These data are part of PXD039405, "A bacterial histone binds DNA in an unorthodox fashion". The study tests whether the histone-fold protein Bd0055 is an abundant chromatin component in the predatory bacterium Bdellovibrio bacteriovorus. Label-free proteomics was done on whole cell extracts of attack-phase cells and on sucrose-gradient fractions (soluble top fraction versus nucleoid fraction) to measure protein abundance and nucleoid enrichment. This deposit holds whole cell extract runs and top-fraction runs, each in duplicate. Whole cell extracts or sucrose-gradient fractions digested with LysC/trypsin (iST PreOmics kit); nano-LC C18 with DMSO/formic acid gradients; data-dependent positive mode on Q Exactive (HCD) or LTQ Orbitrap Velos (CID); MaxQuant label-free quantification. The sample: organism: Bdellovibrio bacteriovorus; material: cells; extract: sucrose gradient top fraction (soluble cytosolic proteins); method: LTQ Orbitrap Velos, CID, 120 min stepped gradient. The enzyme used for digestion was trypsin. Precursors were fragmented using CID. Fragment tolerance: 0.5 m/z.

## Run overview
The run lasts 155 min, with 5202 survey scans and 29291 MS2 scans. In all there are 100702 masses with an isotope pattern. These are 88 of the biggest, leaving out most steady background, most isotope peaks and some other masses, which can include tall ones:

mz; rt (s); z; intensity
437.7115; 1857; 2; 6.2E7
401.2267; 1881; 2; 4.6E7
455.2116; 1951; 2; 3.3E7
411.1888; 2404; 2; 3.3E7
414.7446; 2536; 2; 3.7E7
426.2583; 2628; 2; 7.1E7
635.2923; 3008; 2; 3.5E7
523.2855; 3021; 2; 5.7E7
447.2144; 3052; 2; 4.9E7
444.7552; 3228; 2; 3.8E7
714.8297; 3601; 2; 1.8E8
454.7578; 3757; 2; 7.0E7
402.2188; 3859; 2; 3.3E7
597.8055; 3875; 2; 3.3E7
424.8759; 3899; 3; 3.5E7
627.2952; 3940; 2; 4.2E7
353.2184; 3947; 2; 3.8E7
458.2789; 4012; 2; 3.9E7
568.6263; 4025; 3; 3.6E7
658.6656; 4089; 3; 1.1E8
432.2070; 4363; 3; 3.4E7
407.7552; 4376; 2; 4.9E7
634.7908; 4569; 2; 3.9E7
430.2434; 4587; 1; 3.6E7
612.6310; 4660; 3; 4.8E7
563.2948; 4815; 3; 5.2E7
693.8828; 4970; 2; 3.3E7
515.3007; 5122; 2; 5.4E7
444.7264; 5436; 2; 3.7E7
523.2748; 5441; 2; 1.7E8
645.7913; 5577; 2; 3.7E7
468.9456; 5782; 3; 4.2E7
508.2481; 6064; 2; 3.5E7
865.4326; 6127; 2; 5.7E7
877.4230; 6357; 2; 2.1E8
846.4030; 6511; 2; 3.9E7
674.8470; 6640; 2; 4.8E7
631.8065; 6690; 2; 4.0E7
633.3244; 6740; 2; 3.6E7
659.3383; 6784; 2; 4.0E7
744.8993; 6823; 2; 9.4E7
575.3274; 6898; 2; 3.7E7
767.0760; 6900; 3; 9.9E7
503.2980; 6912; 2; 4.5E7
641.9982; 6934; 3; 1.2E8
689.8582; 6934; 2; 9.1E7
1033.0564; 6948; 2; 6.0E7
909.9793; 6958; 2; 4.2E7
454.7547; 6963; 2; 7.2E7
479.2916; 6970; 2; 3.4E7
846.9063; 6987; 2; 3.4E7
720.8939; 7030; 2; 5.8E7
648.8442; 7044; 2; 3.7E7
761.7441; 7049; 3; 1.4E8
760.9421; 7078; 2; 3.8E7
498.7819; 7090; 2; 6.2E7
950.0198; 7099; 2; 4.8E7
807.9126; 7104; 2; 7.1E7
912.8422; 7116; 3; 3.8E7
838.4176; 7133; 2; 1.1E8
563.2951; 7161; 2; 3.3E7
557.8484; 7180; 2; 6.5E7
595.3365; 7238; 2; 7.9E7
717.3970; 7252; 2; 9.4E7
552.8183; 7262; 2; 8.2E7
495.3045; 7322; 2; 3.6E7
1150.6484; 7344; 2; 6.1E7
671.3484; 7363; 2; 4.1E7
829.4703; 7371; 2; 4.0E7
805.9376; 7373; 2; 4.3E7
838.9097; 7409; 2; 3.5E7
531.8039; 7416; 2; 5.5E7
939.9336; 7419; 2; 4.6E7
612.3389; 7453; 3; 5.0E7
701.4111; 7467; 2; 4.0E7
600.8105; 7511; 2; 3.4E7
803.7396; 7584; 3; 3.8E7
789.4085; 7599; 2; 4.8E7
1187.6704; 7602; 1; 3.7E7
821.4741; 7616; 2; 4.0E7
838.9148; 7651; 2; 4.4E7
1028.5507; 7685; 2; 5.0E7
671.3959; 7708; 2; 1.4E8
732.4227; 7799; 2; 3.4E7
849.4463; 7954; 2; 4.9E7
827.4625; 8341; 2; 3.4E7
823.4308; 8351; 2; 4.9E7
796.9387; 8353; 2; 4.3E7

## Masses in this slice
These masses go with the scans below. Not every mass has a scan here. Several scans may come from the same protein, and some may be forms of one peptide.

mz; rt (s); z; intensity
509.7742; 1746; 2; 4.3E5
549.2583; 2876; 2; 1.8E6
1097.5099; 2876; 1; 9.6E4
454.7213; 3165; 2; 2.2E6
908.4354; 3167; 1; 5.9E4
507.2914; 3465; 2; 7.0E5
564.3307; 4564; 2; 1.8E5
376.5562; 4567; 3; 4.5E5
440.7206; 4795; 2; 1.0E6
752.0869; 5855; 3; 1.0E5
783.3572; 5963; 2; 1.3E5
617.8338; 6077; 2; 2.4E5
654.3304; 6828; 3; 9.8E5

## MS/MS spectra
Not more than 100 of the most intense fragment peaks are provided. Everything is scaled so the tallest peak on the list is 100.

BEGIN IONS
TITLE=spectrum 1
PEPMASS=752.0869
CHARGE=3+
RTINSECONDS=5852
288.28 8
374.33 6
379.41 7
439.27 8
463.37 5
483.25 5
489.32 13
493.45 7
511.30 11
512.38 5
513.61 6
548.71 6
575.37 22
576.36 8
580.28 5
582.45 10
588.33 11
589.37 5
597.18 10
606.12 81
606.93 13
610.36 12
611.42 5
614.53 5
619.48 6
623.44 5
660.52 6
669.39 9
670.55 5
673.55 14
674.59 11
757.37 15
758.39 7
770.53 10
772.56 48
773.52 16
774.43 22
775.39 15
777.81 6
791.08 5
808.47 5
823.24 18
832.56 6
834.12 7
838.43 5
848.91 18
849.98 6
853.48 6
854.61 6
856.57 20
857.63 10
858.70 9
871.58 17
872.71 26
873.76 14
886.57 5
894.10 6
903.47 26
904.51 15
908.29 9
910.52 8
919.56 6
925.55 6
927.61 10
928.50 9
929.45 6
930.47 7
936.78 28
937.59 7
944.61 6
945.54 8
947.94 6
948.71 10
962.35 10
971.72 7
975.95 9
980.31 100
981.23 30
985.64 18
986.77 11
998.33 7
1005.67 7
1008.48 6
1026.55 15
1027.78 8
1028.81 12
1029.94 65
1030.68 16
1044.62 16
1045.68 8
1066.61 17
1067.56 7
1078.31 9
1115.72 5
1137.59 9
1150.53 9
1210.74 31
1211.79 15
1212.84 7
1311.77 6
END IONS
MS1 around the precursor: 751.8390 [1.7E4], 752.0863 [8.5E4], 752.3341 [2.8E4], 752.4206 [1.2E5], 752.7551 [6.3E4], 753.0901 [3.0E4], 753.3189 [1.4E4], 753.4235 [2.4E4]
Peptide: VPVSGAVM[Oxidation]VSTPQNVALVDVKK (99%)
Source protein: Iron-sulfur cluster carrier protein (mrp, Q6MNU8)
Matched peaks: 980.31 [y19²⁺]; 606.12 [y11²⁺]; 1029.94 [y20²⁺]; 772.56 [y7]; 1210.74 [y11]; 936.78 [y18²⁺]; 872.71 [y16²⁺]; 856.57 [b9]; 985.64 [y9]; 823.24 [y15²⁺]; 871.58 [y8]; 1044.62 [b11]; 773.52 [y7+i]; 1211.79 [y11+i]; 1026.55 [b11-H2O]; 757.37 [b8]; 489.32 [y4]; 610.36 [b7]; 511.30 [b6]; 588.33 [y5]; 986.77 [y9+i]; 857.63 [b9+i]; 908.29 [y17²⁺]; 1078.31 [y21²⁺]; 758.39 [b8+i]; 834.12 [b17²⁺]; 374.33 [y3]; 925.55 [b10-H2O]; 1311.77 [y12]; 611.42 [b7+i]; 589.37 [y5+i]

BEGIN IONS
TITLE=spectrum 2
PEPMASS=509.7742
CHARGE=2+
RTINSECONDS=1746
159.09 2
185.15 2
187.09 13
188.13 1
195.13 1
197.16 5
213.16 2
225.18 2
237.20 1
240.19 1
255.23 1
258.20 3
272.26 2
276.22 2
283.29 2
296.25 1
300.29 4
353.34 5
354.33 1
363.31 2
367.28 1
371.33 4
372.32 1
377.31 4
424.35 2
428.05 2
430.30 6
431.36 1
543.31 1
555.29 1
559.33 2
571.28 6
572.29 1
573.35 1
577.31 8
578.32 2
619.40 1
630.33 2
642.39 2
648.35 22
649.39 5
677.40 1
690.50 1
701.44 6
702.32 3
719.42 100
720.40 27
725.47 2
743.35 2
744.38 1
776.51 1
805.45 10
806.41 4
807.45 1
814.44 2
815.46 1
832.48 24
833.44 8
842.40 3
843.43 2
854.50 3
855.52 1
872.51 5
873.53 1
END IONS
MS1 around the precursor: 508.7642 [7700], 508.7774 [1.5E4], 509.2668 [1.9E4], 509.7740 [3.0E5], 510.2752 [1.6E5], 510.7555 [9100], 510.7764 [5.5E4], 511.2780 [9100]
Peptide: LADASAITEK (98%)
Source protein: Intein C-terminal splicing domain protein (LMANV2_40007, A0AAQ1NZG1, Leptospira interrogans)
Matched peaks: 719.42 [y7]; 720.40 [y7+i]; 648.35 [y6]; 701.44 [y7-H2O]; 430.30 [a5]; 353.34 [b4-H2O]; 872.51 [b9]; 649.39 [y6+i]; 300.29 [b3]; 371.33 [b4]; 377.31 [y3]; 258.20 [y2-H2O]; 854.50 [b9-H2O]; 702.32 [y7-H2O+i]; 630.33 [y6-H2O]; 642.39 [b7]; 272.26 [a3]; 873.53 [b9+i]; 354.33 [b4-H2O+i]; 372.32 [b4+i]; 855.52 [b9-H2O+i]

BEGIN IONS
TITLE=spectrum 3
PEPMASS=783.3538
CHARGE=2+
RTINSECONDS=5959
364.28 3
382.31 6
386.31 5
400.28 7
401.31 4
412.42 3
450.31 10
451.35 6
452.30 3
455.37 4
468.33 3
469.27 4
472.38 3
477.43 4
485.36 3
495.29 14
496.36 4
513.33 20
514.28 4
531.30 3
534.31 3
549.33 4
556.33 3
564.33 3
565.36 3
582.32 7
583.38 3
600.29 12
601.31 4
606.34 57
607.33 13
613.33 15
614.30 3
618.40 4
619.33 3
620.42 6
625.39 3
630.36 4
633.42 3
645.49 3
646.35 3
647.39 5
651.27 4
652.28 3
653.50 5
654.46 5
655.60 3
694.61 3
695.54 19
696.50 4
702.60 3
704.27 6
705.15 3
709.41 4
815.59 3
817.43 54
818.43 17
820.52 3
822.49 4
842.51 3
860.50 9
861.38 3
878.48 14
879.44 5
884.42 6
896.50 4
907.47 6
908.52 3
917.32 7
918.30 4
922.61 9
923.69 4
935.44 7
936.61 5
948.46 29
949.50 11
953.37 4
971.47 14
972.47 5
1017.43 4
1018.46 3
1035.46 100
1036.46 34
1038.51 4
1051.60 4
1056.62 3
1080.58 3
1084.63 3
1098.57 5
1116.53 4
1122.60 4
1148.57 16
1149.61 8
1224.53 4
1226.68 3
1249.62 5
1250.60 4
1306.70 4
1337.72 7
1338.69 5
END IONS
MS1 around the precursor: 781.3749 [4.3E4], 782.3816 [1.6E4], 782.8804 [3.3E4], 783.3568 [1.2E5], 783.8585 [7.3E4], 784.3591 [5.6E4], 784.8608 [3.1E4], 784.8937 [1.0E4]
Peptide: TGTGTISMFGYQM[Oxidation]R (99%)
Source protein: Thymidylate synthase (thyA, Q6MID2)
Matched peaks: 1035.46 [y8]; 817.43 [y6]; 1036.46 [y8+i]; 948.46 [y7]; 513.33 [b6-H2O]; 695.54 [y12-H2O²⁺]; 818.43 [y6+i]; 1148.57 [y9]; 613.33 [y4]; 878.48 [b9-H2O]; 600.29 [b7-H2O]; 949.50 [y7+i]; 450.31 [y3]; 1149.61 [y9+i]; 935.44 [b10-H2O]; 400.28 [b5-H2O]; 1098.57 [b11-H2O]; 936.61 [b10-H2O+i]; 879.44 [b9-H2O+i]; 1249.62 [y10]; 1306.70 [y11]; 618.40 [b7]; 1116.53 [b11]; 1250.60 [y10+i]; 896.50 [b9]; 1017.43 [y8-H2O]; 601.31 [b7-H2O+i]; 514.28 [b6-H2O+i]; 531.30 [b6]; 614.30 [y4+i]; 1226.68 [b12-H2O]

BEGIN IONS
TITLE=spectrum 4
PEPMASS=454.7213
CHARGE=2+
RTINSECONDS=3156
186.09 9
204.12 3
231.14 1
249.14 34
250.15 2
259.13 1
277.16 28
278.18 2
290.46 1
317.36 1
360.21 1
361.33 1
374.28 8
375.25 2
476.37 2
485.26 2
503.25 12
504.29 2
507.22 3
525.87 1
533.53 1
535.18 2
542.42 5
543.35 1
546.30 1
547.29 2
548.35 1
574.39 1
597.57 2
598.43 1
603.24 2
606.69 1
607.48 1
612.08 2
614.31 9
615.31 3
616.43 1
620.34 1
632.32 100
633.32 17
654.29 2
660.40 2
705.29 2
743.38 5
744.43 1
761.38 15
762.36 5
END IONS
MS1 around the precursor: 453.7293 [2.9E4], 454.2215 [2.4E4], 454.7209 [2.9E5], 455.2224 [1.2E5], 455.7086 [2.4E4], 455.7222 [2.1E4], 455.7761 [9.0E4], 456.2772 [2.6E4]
Peptide: FEEEGLGK (99%)
Source protein: dTDP-glucose 4,6-dehydratase (rmlB, Q6MLY4)
Matched peaks: 632.32 [y6]; 249.14 [a2]; 277.16 [b2]; 633.32 [y6+i]; 761.38 [y7]; 503.25 [y5]; 614.31 [y6-H2O]; 186.09 [y2-H2O]; 374.28 [y4]; 743.38 [y7-H2O]; 762.36 [b7]; 204.12 [y2]; 507.22 [a4]; 535.18 [b4]; 705.29 [b6]; 504.29 [y5+i]; 375.25 [y4+i]; 744.43 [y7-H2O+i]

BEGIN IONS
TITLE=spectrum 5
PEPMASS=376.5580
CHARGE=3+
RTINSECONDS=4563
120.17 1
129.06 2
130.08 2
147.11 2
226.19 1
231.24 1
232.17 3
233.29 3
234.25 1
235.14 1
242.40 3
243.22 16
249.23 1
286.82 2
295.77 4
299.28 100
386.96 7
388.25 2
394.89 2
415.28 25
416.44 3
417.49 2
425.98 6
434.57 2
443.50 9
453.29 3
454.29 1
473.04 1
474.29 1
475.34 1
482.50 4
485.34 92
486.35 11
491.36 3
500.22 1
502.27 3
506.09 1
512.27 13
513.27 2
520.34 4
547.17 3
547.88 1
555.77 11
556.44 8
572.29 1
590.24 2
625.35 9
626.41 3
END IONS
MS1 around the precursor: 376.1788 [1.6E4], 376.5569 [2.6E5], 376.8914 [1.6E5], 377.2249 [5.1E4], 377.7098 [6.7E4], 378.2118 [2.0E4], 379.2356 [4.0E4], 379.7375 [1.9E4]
Peptide: EFRPLPQLK (99%)
Source protein: Thymidylate synthase (thyA, Q6MID2)
Matched peaks: 299.28 [y5²⁺]; 485.34 [y4]; 415.28 [b3-H2O]; 243.22 [y4²⁺ or y2-NH3]; 512.27 [b4-H2O]; 486.35 [y4+i]; 625.35 [b5-H2O]; 416.44 [b3-H2O+i]; 626.41 [b5-H2O+i]; 388.25 [y3]; 147.11 [y1]; 129.06 [y1-H2O]; 513.27 [b4-H2O+i]

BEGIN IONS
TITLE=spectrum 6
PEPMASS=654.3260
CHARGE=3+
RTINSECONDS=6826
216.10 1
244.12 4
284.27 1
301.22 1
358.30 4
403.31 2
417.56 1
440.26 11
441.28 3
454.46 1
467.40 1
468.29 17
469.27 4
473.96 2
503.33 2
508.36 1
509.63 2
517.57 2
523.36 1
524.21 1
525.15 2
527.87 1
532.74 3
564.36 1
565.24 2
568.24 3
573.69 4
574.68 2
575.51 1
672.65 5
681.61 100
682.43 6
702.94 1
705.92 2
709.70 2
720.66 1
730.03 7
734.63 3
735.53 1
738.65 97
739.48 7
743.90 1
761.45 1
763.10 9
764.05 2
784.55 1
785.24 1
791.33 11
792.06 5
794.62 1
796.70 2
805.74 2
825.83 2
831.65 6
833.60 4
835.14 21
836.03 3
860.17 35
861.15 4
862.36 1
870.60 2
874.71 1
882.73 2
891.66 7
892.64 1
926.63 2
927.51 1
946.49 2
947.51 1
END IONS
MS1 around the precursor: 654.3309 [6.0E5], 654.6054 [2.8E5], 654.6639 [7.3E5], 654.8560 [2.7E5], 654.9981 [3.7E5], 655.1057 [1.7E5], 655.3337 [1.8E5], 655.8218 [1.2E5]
Peptide: ELGWNPTVRFEEEGLGK (90%)
Source protein: dTDP-glucose 4,6-dehydratase (rmlB, Q6MLY4)
Matched peaks: 681.61 [y12²⁺]; 738.65 [y13²⁺]; 860.17 [y15²⁺]; 468.29 [b4-H2O]; 440.26 [b8-H2O²⁺]; 831.65 [y14²⁺]; 469.27 [b4-H2O+i]; 532.74 [y9²⁺]; 503.33 [y5]

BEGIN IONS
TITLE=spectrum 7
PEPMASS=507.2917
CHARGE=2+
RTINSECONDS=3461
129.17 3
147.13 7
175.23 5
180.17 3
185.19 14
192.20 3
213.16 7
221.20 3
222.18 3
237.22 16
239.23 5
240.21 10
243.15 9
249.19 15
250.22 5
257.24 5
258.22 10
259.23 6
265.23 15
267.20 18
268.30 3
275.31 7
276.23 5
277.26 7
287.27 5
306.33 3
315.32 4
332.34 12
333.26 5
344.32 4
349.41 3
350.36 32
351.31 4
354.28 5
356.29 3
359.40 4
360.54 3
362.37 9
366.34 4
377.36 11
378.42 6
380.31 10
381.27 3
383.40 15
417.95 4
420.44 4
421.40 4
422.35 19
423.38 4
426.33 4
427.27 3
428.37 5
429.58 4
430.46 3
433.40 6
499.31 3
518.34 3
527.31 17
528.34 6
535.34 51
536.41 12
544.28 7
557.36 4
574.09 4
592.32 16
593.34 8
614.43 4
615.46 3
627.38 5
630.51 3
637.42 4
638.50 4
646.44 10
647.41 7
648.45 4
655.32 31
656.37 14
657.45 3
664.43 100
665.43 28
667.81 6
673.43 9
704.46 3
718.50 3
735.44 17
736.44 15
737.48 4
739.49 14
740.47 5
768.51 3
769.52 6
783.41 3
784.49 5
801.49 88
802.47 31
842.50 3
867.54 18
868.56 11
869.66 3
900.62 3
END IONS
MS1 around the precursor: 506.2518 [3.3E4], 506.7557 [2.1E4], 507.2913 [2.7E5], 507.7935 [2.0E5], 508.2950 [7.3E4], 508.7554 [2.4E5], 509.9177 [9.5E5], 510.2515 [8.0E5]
Peptide: LVHELFQK (99%)
Source protein: dTDP-glucose 4,6-dehydratase (rmlB, Q6MLY4)
Matched peaks: 664.43 [y5]; 801.49 [y6]; 535.34 [y4]; 350.36 [b3]; 802.47 [y6+i]; 665.43 [y5+i]; 422.35 [y3]; 867.54 [b7]; 592.32 [b5]; 739.49 [b6]; 185.19 [a2]; 332.34 [b3-H2O]; 536.41 [y4+i]; 868.56 [b7+i]; 258.22 [y2-NH3]; 646.44 [y5-H2O]; 240.21 [b4²⁺]; 593.34 [b5+i]; 147.13 [y1]; 213.16 [b2]; 275.31 [y2]; 257.24 [y2-H2O]; 784.49 [y6-NH3]; 740.47 [b6+i]; 423.38 [y3+i]; 351.31 [b3+i]; 129.17 [y1-H2O]; 900.62 [y7]; 518.34 [y4-NH3]

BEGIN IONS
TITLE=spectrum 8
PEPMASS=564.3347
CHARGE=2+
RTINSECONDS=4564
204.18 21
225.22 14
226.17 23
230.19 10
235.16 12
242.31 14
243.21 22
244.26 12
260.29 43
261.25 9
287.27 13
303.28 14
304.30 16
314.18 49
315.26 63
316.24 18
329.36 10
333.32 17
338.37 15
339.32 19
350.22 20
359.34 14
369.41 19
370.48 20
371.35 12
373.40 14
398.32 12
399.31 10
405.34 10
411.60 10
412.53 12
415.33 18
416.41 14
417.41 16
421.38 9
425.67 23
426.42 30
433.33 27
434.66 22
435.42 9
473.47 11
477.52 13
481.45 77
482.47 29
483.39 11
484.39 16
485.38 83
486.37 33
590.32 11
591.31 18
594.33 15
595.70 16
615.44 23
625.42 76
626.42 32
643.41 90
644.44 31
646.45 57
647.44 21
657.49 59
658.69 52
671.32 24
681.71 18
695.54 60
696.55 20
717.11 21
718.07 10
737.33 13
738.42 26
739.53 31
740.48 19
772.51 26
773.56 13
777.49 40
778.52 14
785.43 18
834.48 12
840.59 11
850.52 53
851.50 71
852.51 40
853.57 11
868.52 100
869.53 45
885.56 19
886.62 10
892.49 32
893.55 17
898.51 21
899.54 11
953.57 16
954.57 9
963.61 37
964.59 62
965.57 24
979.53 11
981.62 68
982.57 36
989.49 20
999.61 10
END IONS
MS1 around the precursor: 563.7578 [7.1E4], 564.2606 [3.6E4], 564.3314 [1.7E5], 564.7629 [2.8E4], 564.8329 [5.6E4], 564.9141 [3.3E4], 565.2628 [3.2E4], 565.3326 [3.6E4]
Peptide: EFRPLPQLK (90%)
Source protein: Thymidylate synthase (thyA, Q6MID2)
Matched peaks: 868.52 [b7]; 643.41 [b5]; 485.38 [y4]; 625.42 [b5-H2O]; 851.50 [y7]; 981.62 [b8]; 695.54 [y6]; 850.52 [b7-H2O]; 869.53 [b7+i]; 260.29 [y2]; 852.51 [y7+i]; 963.61 [b8-H2O]; 982.57 [b8+i]; 486.37 [y4+i]; 626.42 [b5-H2O+i]; 644.44 [b5+i]; 433.33 [b3]; 243.21 [y2-NH3 or y4²⁺]; 696.55 [y6+i]; 415.33 [b3-H2O]; 405.34 [a3]

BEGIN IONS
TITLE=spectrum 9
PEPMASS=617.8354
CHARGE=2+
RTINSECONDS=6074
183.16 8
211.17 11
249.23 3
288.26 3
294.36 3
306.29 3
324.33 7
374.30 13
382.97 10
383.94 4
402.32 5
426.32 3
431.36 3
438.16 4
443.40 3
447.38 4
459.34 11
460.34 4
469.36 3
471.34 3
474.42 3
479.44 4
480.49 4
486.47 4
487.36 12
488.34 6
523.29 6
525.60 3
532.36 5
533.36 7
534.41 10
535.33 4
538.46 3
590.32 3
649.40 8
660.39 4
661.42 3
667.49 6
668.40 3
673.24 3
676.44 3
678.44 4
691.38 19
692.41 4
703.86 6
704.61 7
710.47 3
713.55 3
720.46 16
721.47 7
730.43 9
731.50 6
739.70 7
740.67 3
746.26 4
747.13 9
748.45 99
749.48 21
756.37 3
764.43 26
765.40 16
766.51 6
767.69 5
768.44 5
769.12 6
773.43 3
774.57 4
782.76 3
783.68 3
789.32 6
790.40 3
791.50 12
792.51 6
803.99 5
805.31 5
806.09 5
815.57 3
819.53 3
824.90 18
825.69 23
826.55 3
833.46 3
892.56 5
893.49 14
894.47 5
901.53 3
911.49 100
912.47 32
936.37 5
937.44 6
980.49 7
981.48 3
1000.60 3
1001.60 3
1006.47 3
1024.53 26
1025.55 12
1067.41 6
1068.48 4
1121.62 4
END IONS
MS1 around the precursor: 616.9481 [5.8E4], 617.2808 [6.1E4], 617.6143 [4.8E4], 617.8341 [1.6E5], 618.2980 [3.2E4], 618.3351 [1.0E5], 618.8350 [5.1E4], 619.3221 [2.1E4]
Peptide: LPIYGTGMNIR (99%)
Source protein: dTDP-glucose 4,6-dehydratase (rmlB, Q6MLY4)
Matched peaks: 911.49 [y8]; 748.45 [y7]; 912.47 [y8+i]; 1024.53 [y9]; 749.48 [y7+i]; 691.38 [y6]; 893.49 [y8-H2O]; 487.36 [b4]; 1025.55 [y9+i]; 211.17 [b2]; 459.34 [a4]; 730.43 [y7-H2O]; 183.16 [a2]; 324.33 [b3]; 533.36 [y4]; 402.32 [y3]; 692.41 [y6+i]; 1121.62 [y10]; 288.26 [y2]; 469.36 [b4-H2O]; 306.29 [b3-H2O]; 833.46 [b8]; 590.32 [y5]

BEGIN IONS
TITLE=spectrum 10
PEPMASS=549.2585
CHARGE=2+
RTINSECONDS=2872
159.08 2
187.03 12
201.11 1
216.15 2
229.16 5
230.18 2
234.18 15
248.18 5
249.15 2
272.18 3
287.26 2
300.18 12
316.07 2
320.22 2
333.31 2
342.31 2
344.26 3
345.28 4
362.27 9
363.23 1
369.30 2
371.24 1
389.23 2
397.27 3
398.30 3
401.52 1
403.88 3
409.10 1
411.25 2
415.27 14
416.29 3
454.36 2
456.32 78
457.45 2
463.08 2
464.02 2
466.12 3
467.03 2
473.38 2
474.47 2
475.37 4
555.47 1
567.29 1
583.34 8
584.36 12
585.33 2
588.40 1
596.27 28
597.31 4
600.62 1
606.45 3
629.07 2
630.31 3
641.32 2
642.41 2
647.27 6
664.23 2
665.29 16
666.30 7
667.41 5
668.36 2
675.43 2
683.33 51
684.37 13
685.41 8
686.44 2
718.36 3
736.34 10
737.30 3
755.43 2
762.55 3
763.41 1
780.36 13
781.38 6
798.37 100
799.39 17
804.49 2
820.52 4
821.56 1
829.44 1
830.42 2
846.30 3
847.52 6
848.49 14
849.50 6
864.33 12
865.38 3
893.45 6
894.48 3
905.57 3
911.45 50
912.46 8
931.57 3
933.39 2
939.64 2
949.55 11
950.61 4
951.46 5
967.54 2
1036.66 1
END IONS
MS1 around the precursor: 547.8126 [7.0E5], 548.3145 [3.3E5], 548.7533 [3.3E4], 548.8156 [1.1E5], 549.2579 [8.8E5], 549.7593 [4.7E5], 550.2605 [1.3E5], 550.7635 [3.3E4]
Peptide: GEIDSYAQSK (99%)
Source protein: Iron-sulfur cluster carrier protein (mrp, Q6MNU8)
Matched peaks: 798.37 [y7]; 456.32 [y8²⁺]; 683.33 [y6]; 911.45 [y8]; 596.27 [y5]; 799.39 [y7+i]; 665.29 [b6]; 234.18 [y2]; 415.27 [b4 or y4-H2O]; 684.37 [y6+i]; 780.36 [y7-H2O]; 300.18 [b3]; 864.33 [b8]; 187.03 [b2]; 736.34 [b7]; 362.27 [y3]; 912.46 [y8+i]; 893.45 [y8-H2O]; 647.27 [b6-H2O]; 951.46 [b9]; 597.31 [y5+i]; 345.28 [y3-NH3]; 344.26 [y3-H2O]; 718.36 [b7-H2O]; 865.38 [b8+i]; 737.30 [b7+i]; 397.27 [b4-H2O]; 272.18 [a3]; 846.30 [b8-H2O]; 216.15 [y2-H2O]; 363.23 [y3+i]

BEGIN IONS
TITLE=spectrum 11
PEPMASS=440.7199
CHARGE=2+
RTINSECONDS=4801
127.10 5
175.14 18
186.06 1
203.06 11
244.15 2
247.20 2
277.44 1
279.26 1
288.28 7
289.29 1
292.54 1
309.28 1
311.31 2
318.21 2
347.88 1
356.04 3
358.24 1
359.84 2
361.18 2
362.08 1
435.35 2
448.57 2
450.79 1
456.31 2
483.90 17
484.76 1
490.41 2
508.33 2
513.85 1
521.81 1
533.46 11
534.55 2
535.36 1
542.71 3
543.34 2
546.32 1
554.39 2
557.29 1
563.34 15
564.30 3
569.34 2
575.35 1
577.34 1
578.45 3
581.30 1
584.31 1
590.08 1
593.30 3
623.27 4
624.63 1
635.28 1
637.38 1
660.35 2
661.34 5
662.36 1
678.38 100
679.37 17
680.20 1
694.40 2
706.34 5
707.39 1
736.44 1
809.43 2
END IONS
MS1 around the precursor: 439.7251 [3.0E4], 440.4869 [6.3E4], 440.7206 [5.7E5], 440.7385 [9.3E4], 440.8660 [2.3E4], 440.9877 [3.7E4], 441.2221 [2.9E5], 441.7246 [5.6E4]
Peptide: AMDQFLR (99%)
Source protein: Iron-sulfur cluster carrier protein (mrp, Q6MNU8)
Matched peaks: 678.38 [y5]; 175.14 [y1 or a2]; 679.37 [y5+i]; 563.34 [y4]; 203.06 [b2]; 288.28 [y2]; 706.34 [b6]; 661.34 [y5-NH3]; 593.30 [b5]; 564.30 [y4+i]; 809.43 [y6]; 318.21 [b3]; 660.35 [y5-H2O]; 435.35 [y3]; 707.39 [b6+i]; 662.36 [y5-NH3+i]

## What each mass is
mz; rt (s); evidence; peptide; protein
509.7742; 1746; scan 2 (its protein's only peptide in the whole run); LADASAITEK; Intein C-terminal splicing domain protein (A0AAQ1NZG1) (rests on one peptide)
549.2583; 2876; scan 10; GEIDSYAQSK; mrp
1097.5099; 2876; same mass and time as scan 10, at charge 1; GEIDSYAQSK; mrp
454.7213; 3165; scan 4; FEEEGLGK; rmlB
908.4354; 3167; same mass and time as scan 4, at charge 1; FEEEGLGK; rmlB
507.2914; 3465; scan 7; LVHELFQK; rmlB
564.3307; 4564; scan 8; EFRPLPQLK; thyA
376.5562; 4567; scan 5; EFRPLPQLK; thyA
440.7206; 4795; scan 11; AMDQFLR; mrp
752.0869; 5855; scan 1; VPVSGAVM[Oxidation]VSTPQNVALVDVKK; mrp
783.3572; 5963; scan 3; TGTGTISMFGYQM[Oxidation]R; thyA
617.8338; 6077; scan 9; LPIYGTGMNIR; rmlB
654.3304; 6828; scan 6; ELGWNPTVRFEEEGLGK; rmlB

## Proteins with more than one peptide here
- Scans 1, 10 and 11: 3 peptides of Iron-sulfur cluster carrier protein (mrp, Q6MNU8). These scans cover residues 114-120, 149-170 and 207-216 of its 266 residues.
- Scans 3, 5 and 8: 2 peptides of Thymidylate synthase (thyA, Q6MID2). These scans cover residues 22-35 and 223-231 of its 264 residues.
- Scans 4, 6, 7 and 9: 4 peptides of dTDP-glucose 4,6-dehydratase (rmlB, Q6MLY4). These scans cover residues 71-78, 215-225 and 301-317 of its 328 residues.